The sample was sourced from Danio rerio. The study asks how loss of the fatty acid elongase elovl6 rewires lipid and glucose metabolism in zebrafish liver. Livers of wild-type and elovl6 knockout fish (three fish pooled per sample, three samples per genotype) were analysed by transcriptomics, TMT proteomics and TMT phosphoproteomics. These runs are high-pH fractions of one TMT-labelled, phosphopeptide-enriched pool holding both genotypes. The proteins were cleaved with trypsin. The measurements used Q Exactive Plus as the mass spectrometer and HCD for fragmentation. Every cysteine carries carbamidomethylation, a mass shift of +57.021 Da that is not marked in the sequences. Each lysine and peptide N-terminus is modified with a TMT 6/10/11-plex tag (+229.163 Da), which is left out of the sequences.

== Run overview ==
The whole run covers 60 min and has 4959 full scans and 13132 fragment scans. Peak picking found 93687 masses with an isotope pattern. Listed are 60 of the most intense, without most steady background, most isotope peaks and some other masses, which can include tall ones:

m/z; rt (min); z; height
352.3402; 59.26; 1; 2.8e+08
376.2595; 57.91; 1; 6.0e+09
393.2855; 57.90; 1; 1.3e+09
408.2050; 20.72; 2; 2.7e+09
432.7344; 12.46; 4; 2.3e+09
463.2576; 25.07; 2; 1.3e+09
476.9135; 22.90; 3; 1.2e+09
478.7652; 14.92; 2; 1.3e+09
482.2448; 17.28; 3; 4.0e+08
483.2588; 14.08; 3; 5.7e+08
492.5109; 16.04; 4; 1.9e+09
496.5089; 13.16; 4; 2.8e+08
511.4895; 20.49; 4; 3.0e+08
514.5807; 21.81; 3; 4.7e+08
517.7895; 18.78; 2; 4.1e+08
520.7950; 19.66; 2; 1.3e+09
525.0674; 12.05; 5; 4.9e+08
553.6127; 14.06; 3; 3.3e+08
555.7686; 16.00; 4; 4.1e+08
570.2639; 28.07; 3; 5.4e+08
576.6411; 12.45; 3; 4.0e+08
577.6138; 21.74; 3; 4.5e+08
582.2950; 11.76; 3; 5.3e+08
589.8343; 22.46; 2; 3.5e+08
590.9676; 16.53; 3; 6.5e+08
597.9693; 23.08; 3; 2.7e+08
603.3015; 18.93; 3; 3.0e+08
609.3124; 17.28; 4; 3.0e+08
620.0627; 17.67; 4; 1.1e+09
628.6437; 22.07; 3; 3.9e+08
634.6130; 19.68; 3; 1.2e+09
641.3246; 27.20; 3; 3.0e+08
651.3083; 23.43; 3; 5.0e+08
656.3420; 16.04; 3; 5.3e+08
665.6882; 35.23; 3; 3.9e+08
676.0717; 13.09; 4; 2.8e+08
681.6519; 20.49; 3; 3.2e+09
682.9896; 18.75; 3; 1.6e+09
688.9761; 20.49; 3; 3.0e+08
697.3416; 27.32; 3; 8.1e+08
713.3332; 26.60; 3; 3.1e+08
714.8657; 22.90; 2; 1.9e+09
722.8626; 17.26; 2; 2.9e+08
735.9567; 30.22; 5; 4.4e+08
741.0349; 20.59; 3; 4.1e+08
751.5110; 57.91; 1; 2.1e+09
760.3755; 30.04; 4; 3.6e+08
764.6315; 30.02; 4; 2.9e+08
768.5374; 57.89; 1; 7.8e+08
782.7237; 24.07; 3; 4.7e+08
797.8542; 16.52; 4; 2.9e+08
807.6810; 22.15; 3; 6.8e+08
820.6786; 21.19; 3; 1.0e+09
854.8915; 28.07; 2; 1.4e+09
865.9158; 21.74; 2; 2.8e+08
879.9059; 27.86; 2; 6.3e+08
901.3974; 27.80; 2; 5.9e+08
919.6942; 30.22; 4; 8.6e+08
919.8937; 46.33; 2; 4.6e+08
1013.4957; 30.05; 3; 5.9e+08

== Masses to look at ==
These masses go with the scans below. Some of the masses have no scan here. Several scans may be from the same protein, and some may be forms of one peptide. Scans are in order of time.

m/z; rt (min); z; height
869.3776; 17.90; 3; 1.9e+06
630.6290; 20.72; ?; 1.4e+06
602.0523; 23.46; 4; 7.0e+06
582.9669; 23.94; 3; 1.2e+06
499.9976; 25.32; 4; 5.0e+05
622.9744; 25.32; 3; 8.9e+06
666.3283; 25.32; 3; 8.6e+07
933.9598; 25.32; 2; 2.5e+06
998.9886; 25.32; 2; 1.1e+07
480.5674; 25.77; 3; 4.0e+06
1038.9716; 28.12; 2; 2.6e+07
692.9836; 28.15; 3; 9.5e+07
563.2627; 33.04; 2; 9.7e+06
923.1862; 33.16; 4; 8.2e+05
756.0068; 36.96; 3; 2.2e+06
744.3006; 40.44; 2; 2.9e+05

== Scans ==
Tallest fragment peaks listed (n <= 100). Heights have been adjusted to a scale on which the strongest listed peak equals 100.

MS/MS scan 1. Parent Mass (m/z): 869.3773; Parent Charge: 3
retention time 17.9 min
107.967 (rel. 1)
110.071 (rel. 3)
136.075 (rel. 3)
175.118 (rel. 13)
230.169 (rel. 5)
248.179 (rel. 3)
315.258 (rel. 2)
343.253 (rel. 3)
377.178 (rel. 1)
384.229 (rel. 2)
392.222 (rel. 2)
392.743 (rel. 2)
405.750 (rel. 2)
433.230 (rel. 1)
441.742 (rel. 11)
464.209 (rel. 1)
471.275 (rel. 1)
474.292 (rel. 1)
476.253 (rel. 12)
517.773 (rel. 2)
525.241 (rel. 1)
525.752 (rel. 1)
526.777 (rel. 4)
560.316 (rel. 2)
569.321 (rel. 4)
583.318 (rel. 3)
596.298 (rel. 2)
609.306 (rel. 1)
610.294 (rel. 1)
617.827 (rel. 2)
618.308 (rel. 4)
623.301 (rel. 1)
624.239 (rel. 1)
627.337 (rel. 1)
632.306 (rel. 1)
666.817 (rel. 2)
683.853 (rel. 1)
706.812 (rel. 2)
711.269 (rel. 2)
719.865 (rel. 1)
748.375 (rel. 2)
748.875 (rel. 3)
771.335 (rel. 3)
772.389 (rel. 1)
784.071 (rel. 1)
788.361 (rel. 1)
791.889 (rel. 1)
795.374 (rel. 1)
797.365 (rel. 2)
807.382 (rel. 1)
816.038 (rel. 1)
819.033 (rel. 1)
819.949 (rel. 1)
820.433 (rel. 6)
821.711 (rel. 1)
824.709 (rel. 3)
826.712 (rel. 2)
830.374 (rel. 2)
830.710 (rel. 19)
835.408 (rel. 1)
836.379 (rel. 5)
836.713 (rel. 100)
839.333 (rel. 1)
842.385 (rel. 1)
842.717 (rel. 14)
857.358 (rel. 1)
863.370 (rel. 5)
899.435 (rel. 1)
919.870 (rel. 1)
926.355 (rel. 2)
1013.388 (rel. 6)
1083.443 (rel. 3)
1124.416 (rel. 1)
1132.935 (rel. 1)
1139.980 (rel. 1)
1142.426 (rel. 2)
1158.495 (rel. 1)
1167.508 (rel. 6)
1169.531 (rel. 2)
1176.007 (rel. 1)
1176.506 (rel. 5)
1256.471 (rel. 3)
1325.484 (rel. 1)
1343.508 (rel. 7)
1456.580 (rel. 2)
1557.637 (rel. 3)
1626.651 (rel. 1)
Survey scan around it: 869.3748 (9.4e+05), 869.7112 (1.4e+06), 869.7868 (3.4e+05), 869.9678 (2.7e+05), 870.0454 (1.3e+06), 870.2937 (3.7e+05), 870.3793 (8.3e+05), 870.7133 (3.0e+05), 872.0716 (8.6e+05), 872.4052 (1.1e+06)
Matched peaks:
836.713  p-H3PO4³⁺
175.118  y1
476.253  b6-H3PO4²⁺
441.742  b5²⁺
1343.508  y12
1167.508  b19-H3PO4²⁺
1013.388  y9
230.169  whole tag
863.370  p-H2O³⁺
526.777  b7-H3PO4²⁺
1256.471  y11
343.253  b1
1083.443  y19-H3PO4²⁺
748.875  b11-H3PO4²⁺ 13C
110.071  imm. H
583.318  b8-H3PO4²⁺
1557.637  y14
926.355  y8
384.229  b4²⁺
1142.426  y10
748.375  b11-H3PO4²⁺
666.817  b9-H2O²⁺
1456.580  y13
711.269  y6
315.258  a1
797.365  b11²⁺
683.853  b10-H3PO4²⁺
464.209  y4
791.889  b12-H3PO4²⁺
899.435  b14-H3PO4²⁺
624.239  y5
623.301  b8-H2O²⁺
1124.416  y10-H2O
474.292  b2
632.306  b8²⁺
1325.484  y12-H2O
1626.651  y15-H3PO4
839.333  y7
377.178  y3
525.241  b6²⁺
835.408  b13-H3PO4²⁺
433.230  b5-NH3²⁺
788.361  b11-H2O²⁺
Rank 1: IMHRDS[Phospho]TISNESSQSCSSDR
Certainty: 0.99

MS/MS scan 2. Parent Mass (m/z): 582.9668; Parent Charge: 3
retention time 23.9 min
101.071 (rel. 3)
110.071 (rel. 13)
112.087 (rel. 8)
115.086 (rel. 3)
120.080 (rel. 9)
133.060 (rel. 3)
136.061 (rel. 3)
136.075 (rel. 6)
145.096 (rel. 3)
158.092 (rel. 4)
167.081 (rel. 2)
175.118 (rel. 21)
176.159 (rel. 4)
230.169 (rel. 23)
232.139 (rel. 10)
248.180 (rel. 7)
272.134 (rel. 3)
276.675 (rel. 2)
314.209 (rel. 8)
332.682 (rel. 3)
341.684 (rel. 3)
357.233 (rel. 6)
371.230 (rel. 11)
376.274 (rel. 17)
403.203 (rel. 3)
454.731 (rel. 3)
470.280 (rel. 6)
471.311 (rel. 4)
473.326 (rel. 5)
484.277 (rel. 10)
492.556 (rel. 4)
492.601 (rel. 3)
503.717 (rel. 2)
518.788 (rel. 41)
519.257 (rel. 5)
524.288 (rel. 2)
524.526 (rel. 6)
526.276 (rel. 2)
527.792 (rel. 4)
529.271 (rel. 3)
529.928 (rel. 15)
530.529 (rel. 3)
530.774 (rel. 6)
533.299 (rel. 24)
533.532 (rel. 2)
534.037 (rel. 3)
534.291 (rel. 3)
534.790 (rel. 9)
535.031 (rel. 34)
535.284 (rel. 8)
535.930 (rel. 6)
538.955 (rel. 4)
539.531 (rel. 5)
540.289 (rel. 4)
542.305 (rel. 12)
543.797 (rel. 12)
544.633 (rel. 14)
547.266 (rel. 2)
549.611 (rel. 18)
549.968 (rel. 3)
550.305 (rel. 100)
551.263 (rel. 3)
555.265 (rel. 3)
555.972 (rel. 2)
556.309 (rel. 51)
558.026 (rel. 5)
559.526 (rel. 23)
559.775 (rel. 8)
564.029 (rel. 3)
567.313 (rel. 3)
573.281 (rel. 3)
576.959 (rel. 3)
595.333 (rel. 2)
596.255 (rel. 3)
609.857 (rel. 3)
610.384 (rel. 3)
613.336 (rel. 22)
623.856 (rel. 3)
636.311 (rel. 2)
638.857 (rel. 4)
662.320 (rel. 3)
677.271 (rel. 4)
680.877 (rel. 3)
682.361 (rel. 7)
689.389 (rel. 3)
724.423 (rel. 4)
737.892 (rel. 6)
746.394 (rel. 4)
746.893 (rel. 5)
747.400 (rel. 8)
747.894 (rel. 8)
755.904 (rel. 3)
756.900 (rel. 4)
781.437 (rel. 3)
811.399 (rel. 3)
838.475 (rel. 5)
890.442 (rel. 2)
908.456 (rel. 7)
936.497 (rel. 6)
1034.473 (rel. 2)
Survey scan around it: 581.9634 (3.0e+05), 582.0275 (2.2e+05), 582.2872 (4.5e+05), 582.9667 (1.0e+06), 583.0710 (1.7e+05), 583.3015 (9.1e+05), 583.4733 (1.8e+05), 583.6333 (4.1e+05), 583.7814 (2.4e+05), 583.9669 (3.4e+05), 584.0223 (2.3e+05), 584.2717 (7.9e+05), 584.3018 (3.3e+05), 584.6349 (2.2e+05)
Matched peaks:
550.305  p-H3PO4³⁺
518.788  b8-H3PO4²⁺
230.169  whole tag
613.336  y5
175.118  y1
371.230  b5²⁺
484.277  b7²⁺
314.209  b4²⁺
112.087  imm. R-NH3
682.361  y6-H3PO4
908.456  y8-H3PO4
737.892  b12-H3PO4²⁺
724.423  b5-NH3
158.092  y1-NH3
471.311  b3
680.877  b11-H3PO4²⁺
811.399  y7-H3PO4
454.731  y8-H3PO4²⁺
272.134  y2-NH3
610.384  b4-NH3
576.959  p-H2O³⁺
403.203  y3
341.684  y6-H3PO4²⁺
567.313  b9-H3PO4²⁺
623.856  b10-H3PO4²⁺
503.717  y8²⁺
Rank 1: GALRNPES[Phospho]PLNNR
Certainty: 0.99

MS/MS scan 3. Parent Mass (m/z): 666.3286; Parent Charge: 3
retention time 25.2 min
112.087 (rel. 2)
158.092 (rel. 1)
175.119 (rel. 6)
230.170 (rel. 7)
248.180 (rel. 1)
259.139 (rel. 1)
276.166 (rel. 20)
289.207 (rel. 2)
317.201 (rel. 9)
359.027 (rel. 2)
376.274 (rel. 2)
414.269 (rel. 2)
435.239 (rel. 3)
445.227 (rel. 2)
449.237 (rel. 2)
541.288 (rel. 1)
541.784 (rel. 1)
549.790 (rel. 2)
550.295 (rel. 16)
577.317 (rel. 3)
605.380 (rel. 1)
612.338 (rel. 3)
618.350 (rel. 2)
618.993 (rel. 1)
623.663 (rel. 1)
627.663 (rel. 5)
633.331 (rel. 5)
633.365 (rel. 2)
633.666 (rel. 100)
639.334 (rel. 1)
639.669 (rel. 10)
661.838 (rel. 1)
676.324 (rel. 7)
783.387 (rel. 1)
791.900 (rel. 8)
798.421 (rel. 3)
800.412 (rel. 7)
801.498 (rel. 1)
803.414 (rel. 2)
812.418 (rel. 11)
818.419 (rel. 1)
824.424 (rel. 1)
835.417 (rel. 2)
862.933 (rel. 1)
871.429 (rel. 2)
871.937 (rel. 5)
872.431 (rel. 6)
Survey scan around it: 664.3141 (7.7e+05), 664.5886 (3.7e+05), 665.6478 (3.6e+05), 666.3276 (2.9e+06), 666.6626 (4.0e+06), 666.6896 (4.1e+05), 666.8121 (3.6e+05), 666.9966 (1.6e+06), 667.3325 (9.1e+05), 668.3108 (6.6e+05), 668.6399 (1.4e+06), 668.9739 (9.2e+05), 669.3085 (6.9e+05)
Matched peaks:
633.666  p-H3PO4³⁺
276.166  y2
550.295  y10²⁺
812.418  b14-H3PO4²⁺
317.201  b1
791.900  y15-H3PO4²⁺
676.324  y6
800.412  b6-H3PO4
230.170  whole tag
175.119  y1
633.331  y12-H3PO4²⁺
577.317  b3
612.338  b10-H3PO4²⁺
871.429  y8-H2O
289.207  a1
445.227  y8²⁺
112.087  imm. R-NH3
862.933  b15-H3PO4²⁺
541.784  y10-NH3²⁺
661.838  y13-H3PO4²⁺
541.288  y10-H2O²⁺
158.092  y1-NH3
259.139  y2-NH3
Rank 1: SPYGPS[Phospho]PLGRPSSETR
Certainty: 0.99

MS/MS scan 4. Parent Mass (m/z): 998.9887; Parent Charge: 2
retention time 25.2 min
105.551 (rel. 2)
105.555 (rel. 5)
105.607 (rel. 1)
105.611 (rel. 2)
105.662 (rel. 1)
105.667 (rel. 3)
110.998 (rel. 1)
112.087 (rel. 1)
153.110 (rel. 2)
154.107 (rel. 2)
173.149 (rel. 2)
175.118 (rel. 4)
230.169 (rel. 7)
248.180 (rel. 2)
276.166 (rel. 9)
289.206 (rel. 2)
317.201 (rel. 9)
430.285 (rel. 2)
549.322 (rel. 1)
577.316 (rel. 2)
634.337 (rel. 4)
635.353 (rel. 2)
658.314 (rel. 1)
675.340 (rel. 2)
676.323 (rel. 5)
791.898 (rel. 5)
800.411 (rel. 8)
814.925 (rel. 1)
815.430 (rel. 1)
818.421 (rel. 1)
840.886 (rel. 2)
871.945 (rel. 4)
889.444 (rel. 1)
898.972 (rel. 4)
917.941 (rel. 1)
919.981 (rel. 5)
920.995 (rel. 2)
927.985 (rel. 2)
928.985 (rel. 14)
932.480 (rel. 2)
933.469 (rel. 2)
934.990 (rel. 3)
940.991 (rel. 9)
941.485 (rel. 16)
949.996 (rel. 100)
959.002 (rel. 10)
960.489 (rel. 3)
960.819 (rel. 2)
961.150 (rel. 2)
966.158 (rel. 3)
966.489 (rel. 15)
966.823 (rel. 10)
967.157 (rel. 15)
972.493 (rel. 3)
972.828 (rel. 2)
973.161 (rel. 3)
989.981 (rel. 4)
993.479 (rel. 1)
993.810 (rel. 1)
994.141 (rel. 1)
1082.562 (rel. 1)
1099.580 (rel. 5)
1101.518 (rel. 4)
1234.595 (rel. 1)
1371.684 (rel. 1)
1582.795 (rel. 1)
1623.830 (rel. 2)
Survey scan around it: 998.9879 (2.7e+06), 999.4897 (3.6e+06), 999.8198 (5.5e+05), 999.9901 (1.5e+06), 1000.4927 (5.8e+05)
Same neutral mass as scan 3, at another charge and at about the same time. Shared peaks include that scan's b1, b3, y1, y2 and y6.
Matched peaks:
949.996  p-H3PO4²⁺
317.201  b1
276.166  y2
800.411  b6-H3PO4
230.169  whole tag
1099.580  y10
676.323  y6
791.898  y15-H3PO4²⁺
989.981  p-H2O²⁺
175.118  y1
634.337  b4
577.316  b3
289.206  a1
840.886  y15²⁺
1623.830  b14-H3PO4
112.087  imm. R-NH3
889.444  y8
658.314  y6-H2O
1082.562  y10-NH3
1582.795  y15-H3PO4
549.322  a3
Rank 1: SPYGPS[Phospho]PLGRPSSETR
Certainty: 0.99

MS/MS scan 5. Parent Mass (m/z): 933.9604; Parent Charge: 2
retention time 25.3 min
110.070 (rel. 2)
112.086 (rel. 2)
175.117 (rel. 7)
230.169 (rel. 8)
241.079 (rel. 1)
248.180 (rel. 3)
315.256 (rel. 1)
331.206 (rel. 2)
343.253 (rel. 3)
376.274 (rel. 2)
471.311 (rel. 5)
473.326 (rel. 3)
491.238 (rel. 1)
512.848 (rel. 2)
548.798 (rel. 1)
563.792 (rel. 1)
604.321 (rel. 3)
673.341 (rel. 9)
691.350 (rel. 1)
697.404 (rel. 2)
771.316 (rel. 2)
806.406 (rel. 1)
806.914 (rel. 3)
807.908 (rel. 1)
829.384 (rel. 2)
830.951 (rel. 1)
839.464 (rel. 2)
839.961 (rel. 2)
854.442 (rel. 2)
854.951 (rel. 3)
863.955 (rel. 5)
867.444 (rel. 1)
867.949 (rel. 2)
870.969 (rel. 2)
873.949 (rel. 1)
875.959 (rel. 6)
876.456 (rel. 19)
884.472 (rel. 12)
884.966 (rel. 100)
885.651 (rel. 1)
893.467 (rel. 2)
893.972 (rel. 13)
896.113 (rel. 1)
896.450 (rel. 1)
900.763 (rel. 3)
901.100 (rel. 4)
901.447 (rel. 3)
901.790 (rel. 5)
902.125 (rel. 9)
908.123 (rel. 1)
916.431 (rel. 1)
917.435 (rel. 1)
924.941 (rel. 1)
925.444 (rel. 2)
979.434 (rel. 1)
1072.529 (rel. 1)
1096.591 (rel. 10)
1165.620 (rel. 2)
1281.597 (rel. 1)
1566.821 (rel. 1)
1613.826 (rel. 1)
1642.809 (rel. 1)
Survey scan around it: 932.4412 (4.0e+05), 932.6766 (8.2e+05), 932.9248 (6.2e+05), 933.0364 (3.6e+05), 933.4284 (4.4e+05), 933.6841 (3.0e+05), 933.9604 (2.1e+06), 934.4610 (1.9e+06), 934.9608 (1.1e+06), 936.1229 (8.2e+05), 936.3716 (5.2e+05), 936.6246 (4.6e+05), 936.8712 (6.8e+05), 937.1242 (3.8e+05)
Matched peaks:
884.966  p-H3PO4²⁺
1096.591  b7
673.341  y6-H3PO4
230.169  whole tag
175.117  y1
471.311  b2
343.253  b1
604.321  y5
771.316  y6
697.404  b4
1165.620  b8-H3PO4
112.086  imm. R-NH3
331.206  y3
925.444  p-NH3²⁺
491.238  y4
1072.529  y9-H3PO4
548.798  b7²⁺
917.435  y8-H3PO4 13C
916.431  y8-H3PO4
315.256  a1
924.941  p-H2O²⁺
Rank 1: LQPERQDS[Phospho]LCGVR
Certainty: 0.99

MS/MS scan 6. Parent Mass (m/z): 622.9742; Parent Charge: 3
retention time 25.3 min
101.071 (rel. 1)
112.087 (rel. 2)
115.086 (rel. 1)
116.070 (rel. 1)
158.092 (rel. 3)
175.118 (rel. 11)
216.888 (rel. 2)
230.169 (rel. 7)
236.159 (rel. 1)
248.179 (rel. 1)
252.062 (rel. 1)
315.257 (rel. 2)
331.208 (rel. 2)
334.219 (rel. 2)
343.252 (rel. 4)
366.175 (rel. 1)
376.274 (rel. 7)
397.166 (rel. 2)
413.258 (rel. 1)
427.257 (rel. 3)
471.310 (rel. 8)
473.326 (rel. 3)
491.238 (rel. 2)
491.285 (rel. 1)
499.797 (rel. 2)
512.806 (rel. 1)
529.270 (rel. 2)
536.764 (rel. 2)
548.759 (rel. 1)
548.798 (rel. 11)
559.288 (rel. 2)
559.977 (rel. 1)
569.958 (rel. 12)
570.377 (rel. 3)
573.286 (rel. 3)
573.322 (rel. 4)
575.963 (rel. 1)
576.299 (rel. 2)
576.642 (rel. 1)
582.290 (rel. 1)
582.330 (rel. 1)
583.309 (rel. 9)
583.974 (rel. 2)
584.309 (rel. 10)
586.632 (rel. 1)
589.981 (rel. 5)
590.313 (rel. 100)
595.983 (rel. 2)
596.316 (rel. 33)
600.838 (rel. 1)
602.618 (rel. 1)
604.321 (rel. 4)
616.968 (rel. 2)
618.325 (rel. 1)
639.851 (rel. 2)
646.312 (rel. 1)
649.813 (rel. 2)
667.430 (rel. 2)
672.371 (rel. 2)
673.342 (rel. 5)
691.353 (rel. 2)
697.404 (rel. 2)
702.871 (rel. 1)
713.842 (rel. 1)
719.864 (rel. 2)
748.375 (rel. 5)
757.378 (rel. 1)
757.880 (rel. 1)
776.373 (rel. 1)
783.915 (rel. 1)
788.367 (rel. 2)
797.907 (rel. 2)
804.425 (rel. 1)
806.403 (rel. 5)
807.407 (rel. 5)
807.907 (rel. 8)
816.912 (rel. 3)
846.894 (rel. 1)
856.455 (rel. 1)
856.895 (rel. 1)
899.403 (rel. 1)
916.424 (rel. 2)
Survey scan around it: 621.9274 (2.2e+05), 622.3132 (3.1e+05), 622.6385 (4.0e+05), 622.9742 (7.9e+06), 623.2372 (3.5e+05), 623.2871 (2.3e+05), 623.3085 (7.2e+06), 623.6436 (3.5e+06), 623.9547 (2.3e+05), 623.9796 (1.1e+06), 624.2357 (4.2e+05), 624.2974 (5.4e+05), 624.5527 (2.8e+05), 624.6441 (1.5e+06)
The same neutral mass as scan 5, at another charge and at about the same time. Shared peaks include that scan's b1, b2, b4, b7²⁺, y1, y3, y4 and y5.
Matched peaks:
590.313  p-H3PO4³⁺
175.118  y1
548.798  b7²⁺
583.309  b8-H3PO4²⁺
471.310  b2
230.169  whole tag
673.342  y6-H3PO4
748.375  b11-H3PO4²⁺
604.321  y5
343.252  b1
427.257  b5²⁺
158.092  y1-NH3
112.087  imm. R-NH3
639.851  b9-H3PO4²⁺
916.424  y8-H3PO4
797.907  b12-H3PO4²⁺
491.238  y4
649.813  y11-H3PO4²⁺
331.208  y3
616.968  p-H2O³⁺
788.367  y7-H3PO4
536.764  y9-H3PO4²⁺
697.404  b4
315.257  a1
719.864  b10-H3PO4²⁺
713.842  y12-H3PO4²⁺
491.285  b6²⁺
846.894  b12²⁺
101.071  imm. Q
Rank 1: LQPERQDS[Phospho]LCGVR
Certainty: 0.99

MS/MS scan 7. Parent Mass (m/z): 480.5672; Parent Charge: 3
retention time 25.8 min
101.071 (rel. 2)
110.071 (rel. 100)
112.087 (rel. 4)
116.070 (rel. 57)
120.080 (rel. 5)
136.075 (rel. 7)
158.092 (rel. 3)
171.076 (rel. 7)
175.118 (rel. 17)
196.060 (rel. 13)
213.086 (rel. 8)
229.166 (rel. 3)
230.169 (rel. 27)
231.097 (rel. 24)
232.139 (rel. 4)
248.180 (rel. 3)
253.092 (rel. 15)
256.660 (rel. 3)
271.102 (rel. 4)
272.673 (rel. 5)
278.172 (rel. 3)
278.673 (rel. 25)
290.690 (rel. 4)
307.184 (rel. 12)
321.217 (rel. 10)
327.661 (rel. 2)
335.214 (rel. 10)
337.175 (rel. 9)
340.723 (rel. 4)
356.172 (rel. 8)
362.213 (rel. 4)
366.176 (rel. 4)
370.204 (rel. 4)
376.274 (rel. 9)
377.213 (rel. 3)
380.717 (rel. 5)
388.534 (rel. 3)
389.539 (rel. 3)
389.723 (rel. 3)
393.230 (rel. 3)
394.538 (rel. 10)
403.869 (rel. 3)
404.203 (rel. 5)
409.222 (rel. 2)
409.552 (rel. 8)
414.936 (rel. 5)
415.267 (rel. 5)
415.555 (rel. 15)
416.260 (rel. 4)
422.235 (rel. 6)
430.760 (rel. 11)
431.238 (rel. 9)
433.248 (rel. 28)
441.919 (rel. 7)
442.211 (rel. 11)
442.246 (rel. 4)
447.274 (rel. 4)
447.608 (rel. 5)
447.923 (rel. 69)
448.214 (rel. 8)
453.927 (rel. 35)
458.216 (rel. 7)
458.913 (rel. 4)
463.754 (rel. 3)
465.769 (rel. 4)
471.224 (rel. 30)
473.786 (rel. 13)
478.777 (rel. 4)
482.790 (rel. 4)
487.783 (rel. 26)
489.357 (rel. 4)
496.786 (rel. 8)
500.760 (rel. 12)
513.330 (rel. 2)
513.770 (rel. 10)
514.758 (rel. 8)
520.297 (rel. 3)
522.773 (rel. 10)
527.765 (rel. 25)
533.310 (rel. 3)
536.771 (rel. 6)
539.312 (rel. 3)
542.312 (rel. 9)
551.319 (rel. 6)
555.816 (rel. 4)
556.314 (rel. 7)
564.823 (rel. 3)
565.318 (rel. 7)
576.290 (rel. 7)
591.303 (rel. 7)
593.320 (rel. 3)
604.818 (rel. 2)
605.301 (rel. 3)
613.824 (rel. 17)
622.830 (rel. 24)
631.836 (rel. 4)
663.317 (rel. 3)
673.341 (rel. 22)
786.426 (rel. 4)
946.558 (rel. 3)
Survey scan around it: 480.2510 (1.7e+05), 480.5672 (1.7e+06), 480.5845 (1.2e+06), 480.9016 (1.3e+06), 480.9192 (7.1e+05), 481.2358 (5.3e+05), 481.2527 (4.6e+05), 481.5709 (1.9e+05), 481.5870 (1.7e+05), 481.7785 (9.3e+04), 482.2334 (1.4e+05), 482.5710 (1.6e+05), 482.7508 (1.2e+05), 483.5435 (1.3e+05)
Matched peaks:
110.071  imm. H
116.070  y1
471.224  b6-H2O²⁺
230.169  whole tag
487.783  b7-H3PO4²⁺
527.765  b7-H2O²⁺
231.097  y2
613.824  b9-H3PO4²⁺
307.184  b4-H3PO4²⁺
431.238  b6-H3PO4²⁺
213.086  y2-H2O
356.172  b4²⁺
556.314  b8-H3PO4²⁺
536.771  b7²⁺
120.080  imm. F
380.717  b5-H3PO4²⁺
272.673  b3²⁺
112.087  imm. R-NH3
366.176  internal IHD
605.301  b8²⁺
Rank 1: TGRS[Phospho]FTIHDP
Certainty: 0.70
Competing matches: T[Phospho]GRSFTIHDP (0.10)
Too few site-determining ions to place the modification firmly.

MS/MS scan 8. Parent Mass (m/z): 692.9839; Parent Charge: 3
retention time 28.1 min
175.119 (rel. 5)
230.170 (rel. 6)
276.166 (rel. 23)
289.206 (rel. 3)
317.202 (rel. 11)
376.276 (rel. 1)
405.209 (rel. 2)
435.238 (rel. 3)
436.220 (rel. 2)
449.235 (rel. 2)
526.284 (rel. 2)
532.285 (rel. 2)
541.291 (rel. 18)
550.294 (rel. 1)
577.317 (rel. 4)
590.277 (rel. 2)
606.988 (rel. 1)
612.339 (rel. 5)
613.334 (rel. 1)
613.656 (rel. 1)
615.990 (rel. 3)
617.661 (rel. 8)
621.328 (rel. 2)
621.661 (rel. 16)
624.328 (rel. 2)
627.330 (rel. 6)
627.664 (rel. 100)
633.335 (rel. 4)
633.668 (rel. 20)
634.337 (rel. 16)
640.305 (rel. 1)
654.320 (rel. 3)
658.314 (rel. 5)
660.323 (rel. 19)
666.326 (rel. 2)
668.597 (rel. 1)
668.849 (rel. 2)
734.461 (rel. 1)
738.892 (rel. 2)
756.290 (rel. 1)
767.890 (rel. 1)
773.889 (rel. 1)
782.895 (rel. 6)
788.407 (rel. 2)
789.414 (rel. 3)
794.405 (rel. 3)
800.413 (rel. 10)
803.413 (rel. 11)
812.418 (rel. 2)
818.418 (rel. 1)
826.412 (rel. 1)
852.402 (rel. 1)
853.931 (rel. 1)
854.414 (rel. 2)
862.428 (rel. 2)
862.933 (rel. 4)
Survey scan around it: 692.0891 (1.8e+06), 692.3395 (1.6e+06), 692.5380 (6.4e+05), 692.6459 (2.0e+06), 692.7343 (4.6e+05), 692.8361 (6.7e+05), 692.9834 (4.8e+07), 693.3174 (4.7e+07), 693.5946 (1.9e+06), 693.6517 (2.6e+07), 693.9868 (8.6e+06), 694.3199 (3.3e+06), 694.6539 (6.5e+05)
Against scan 3, this peptide measures about 79.97 Da heavier. Recurring here: that scan's b1, b3, y1 and y2. Moved by the same mass, divided by the ion's charge: scan 3's y6 to 756.290, y10²⁺ to 590.277.
Matched peaks:
276.166  y2
660.323  p-H3PO4³⁺
541.291  y10-H3PO4²⁺
634.337  b4
317.202  b1
800.413  b6-H3PO4
230.170  whole tag
175.119  y1
612.339  b10-H3PO4²⁺
658.314  y6-H3PO4
577.317  b3
289.206  a1
436.220  y8-H3PO4²⁺
590.277  y10²⁺
405.209  y3
756.290  y6
852.402  b14-H3PO4²⁺
Rank 1: SPYGPS[Phospho]PLGRPSS[Phospho]ETR
Certainty: 0.55
Competing matches: SPYGPS[Phospho]PLGRPS[Phospho]SETR (0.45)
Too few site-determining ions to place the modification firmly.

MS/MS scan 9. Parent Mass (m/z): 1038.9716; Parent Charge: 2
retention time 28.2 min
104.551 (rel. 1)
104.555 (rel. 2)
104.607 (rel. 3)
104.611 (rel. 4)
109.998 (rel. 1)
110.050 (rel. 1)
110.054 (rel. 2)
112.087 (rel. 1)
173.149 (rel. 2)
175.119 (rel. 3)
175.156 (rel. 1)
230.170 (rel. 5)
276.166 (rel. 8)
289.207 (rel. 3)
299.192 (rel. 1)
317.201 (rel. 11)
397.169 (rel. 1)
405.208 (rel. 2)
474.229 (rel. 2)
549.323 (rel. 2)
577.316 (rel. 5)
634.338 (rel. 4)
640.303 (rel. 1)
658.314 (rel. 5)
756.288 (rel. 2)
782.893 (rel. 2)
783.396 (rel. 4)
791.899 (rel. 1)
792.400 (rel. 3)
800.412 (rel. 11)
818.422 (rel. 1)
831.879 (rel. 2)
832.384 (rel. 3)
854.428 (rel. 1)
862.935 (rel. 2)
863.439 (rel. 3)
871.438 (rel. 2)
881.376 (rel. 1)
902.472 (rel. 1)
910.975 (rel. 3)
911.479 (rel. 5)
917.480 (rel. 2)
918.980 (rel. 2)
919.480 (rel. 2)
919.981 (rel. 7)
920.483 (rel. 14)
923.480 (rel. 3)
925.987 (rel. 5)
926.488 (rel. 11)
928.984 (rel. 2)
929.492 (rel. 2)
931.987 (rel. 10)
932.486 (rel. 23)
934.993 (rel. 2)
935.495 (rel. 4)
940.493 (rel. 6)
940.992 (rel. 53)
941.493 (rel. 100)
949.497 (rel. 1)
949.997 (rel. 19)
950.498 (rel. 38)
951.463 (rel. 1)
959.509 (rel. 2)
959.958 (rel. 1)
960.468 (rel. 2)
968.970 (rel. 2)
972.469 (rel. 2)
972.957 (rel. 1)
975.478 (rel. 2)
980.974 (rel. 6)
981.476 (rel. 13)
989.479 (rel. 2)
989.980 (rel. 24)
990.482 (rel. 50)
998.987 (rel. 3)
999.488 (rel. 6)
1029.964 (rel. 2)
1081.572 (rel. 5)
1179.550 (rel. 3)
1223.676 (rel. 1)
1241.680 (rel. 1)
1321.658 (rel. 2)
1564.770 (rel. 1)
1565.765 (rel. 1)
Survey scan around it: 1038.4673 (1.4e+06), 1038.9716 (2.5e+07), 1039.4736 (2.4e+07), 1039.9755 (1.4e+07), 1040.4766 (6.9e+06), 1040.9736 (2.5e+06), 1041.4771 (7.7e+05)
Relative to scan 3, the neutral mass is about 79.96 Da heavier. Recurring here: that scan's b1, b3, y1 and y2. Shifted by that mass: that scan's y6 to 756.288.
Matched peaks:
990.482  p-H3PO4²⁺ 13C
989.980  p-H3PO4²⁺
317.201  b1
800.412  b6-H3PO4
276.166  y2
230.170  whole tag
658.314  y6-H3PO4
1081.572  y10-H3PO4
577.316  b3
634.338  b4
832.384  y15-H3PO4²⁺ 13C
175.119  y1
1179.550  y10
289.207  a1
831.879  y15-H3PO4²⁺
756.288  y6
1029.964  p-H2O²⁺
405.208  y3
871.438  y8-H3PO4
474.229  y4-H3PO4
1321.658  b10
549.323  a3
1223.676  b10-H3PO4
112.087  imm. R-NH3
Rank 1: SPYGPS[Phospho]PLGRPSS[Phospho]ETR
Certainty: 0.80
Competing matches: SPYGPS[Phospho]PLGRPS[Phospho]SETR (0.15)
Too few site-determining ions to place the modification firmly.

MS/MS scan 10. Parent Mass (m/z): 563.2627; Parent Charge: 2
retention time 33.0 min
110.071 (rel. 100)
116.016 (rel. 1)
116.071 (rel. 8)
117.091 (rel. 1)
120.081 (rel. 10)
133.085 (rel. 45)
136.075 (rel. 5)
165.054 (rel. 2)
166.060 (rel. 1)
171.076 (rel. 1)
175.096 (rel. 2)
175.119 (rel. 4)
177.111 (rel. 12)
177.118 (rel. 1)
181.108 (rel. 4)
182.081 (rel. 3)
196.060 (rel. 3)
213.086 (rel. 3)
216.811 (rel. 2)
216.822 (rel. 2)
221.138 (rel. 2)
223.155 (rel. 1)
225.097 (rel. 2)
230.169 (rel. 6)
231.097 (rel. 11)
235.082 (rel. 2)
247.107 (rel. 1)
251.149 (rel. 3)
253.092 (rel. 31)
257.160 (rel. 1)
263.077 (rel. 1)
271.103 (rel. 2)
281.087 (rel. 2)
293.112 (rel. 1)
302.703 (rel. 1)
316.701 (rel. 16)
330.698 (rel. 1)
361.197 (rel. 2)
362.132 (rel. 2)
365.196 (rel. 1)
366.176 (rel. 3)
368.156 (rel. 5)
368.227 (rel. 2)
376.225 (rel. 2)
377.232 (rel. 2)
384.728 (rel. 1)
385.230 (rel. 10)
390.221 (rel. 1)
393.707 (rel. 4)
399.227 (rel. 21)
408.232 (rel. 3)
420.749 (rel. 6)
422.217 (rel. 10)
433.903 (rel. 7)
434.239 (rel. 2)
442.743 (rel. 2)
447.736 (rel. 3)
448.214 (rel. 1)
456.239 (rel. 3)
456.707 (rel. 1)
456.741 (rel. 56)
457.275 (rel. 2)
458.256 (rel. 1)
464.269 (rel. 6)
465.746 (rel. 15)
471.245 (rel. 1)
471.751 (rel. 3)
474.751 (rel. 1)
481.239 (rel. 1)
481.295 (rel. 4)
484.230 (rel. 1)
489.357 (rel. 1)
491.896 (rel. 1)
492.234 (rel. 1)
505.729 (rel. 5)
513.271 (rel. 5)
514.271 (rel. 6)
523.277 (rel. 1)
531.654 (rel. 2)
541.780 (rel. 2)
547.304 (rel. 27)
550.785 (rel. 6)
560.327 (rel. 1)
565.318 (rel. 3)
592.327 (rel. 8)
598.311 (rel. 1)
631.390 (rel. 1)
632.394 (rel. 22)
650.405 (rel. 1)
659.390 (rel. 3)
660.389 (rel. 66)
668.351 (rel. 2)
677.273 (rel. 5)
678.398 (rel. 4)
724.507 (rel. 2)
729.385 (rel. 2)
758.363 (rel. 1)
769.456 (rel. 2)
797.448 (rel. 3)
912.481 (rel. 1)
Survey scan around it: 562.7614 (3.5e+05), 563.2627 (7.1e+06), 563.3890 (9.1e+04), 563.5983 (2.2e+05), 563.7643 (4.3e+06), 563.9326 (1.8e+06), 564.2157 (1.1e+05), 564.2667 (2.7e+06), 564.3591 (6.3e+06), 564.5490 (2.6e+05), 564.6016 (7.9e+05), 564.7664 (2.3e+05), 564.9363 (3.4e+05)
Matched peaks:
110.071  imm. H
660.389  b4-H3PO4
456.741  b6-H3PO4²⁺
253.092  internal HD
547.304  b3-H3PO4
399.227  b5-H3PO4²⁺
231.097  y2
120.081  imm. F
116.071  y1
230.169  whole tag
464.269  b2
514.271  p-H3PO4²⁺
368.156  y3
505.729  b6²⁺
366.176  internal IHD
251.149  internal IH
213.086  y2-H2O
797.448  b5-H3PO4
225.097  internal HD-CO
758.363  b4
912.481  b6-H3PO4
448.214  b5²⁺
481.239  y4
223.155  internal IH-CO
Rank 1: SFT[Phospho]IHDP
Certainty: 0.95

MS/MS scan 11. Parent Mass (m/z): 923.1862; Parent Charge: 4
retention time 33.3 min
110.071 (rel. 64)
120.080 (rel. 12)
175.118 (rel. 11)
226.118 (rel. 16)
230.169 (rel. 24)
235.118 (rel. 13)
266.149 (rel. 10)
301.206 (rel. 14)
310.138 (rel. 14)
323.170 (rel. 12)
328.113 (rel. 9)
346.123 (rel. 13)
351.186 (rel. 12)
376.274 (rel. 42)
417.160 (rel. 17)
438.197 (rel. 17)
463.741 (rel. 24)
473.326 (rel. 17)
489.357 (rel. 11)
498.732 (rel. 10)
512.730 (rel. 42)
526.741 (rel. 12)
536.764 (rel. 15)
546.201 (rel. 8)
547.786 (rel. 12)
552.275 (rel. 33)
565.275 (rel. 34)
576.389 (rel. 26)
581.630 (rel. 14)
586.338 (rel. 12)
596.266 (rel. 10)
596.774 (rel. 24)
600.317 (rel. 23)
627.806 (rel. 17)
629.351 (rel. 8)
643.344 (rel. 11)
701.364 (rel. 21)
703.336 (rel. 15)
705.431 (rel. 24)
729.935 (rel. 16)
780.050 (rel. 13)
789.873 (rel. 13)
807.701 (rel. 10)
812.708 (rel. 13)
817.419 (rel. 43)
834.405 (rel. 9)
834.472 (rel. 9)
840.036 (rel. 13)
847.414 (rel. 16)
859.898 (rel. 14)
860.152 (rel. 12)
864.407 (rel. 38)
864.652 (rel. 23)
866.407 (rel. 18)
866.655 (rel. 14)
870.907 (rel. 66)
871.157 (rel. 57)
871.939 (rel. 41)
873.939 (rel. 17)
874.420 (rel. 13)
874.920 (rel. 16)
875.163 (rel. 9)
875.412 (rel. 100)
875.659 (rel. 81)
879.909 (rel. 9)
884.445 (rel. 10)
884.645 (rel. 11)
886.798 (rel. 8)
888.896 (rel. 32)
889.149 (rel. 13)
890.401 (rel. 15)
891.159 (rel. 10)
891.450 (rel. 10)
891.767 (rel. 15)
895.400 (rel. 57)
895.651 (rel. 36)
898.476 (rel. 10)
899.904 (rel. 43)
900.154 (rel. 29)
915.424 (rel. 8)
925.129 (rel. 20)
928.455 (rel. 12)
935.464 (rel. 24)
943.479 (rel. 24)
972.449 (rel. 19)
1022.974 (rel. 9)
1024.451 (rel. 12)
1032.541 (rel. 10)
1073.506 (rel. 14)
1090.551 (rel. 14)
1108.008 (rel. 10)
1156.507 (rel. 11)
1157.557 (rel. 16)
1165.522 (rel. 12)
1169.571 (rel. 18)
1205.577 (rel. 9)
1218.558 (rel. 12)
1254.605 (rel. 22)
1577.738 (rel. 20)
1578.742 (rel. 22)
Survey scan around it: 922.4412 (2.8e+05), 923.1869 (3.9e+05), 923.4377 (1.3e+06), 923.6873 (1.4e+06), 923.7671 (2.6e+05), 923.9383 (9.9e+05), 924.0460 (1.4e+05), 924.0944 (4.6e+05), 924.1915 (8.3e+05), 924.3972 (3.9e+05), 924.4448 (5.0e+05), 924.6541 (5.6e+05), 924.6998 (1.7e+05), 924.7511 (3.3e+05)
Matched peaks:
110.071  imm. H
817.419  y8
871.939  b15-H3PO4²⁺
565.275  b9²⁺
552.275  y5
230.169  whole tag
935.464  b7
600.317  b4
1254.605  y12
1169.571  b21-H3PO4²⁺
438.197  internal QPPD
627.806  y12²⁺
1157.557  y11
536.764  b8²⁺
301.206  b1
310.138  internal PPD
812.708  b21³⁺
120.080  imm. F
323.170  internal QPP
1218.558  b21²⁺
928.455  y9-NH3
266.149  internal PPA
596.266  internal PPGSEQ
Rank 1: APSDSFTHGPPPRPS[Phospho]PPGSEQPPDQPPAPHDAI
Certainty: 0.85

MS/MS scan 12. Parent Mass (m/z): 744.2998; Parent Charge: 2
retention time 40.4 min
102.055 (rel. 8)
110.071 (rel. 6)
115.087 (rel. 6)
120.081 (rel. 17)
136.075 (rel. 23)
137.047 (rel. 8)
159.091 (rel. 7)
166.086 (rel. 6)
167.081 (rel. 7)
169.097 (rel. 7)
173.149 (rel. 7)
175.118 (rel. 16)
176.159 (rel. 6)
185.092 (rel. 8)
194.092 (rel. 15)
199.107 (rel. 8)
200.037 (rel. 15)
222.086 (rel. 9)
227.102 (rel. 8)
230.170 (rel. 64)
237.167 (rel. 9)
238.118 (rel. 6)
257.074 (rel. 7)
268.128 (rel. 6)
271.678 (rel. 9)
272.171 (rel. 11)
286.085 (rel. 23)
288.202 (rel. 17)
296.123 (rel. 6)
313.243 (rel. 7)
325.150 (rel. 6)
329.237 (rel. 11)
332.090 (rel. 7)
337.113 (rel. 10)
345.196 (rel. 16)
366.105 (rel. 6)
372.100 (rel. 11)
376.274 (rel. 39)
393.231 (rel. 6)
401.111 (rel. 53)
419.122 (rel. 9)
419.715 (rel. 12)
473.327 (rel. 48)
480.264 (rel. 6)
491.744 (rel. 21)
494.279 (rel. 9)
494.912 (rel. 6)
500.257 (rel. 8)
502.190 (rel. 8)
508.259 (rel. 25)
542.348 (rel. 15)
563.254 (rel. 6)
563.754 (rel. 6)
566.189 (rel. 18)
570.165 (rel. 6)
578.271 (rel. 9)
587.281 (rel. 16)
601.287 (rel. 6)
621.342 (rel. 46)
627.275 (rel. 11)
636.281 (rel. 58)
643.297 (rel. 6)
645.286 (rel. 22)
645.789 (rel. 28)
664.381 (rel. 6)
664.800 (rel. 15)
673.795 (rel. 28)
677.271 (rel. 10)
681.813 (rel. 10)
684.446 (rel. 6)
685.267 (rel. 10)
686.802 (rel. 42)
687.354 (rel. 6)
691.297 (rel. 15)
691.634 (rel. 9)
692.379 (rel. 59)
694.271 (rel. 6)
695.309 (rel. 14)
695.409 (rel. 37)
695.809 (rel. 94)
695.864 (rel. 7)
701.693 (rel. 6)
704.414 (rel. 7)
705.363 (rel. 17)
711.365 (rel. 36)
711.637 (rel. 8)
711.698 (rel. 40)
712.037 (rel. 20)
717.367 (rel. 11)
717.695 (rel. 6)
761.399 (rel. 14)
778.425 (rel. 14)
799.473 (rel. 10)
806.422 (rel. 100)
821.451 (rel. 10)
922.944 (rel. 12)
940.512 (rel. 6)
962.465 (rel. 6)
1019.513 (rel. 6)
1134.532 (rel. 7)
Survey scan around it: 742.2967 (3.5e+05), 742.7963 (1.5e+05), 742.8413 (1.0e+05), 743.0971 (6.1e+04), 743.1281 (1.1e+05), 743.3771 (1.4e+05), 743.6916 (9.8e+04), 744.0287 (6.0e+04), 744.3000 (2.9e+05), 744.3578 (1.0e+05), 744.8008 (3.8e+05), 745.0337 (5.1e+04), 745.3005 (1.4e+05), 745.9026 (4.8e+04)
Matched peaks:
806.422  b5
230.170  whole tag
692.379  b4
621.342  b3
508.259  b2
136.075  imm. Y
120.081  imm. F
345.196  b1
695.309  p-H3PO4²⁺
778.425  a5
664.381  a4
166.086  y1
480.264  a2
Rank 1: DYLANSS[Phospho]M[Oxidation]DF
Certainty: 0.40
Competing matches: DYLANS[Phospho]SM[Oxidation]DF (0.25)
Too few site-determining ions to place the modification firmly.

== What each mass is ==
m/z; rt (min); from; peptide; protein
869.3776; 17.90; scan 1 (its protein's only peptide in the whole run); IMHRDS[Phospho]TISNESSQSCSSDR; sgsm1a (rests on one peptide)
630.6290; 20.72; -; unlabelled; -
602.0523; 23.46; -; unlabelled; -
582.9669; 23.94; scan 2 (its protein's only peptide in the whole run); GALRNPES[Phospho]PLNNR; tbc1d17 (rests on one peptide)
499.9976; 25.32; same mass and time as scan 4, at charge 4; SPYGPS[Phospho]PLGRPSSETR; mia2
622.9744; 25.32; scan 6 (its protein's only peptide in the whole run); LQPERQDS[Phospho]LCGVR; Uncharacterized protein (A0AC58G671) (rests on one peptide)
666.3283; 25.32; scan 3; SPYGPS[Phospho]PLGRPSSETR; mia2
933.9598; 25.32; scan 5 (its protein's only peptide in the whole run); LQPERQDS[Phospho]LCGVR; Uncharacterized protein (A0AC58G671) (rests on one peptide)
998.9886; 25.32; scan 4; SPYGPS[Phospho]PLGRPSSETR; mia2
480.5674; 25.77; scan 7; TGRS[Phospho]FTIHDP (uncertain); slc2a6, if the peptide is right
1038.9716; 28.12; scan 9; SPYGPS[Phospho]PLGRPSS[Phospho]ETR (site uncertain); mia2
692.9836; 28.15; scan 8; SPYGPS[Phospho]PLGRPSS[Phospho]ETR (site uncertain); mia2
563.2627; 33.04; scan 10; SFT[Phospho]IHDP; slc2a6
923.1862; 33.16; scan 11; APSDSFTHGPPPRPS[Phospho]PPGSEQPPDQPPAPHDAI; mia2
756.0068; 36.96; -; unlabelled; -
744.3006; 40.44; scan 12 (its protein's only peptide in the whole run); DYLANSS[Phospho]M[Oxidation]DF (only a guess); Probable ATP-dependent RNA helicase DDX41 (A0AC58H8X8), if the peptide is right (rests on one peptide)

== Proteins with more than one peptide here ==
- Scans 3, 4, 8, 9 and 11: 2 peptides of CTAGE family member 5 precursor (mia2, A0AB13AB75). These scans cover residues 2367-2382 and 2596-2628 of its 2628 residues.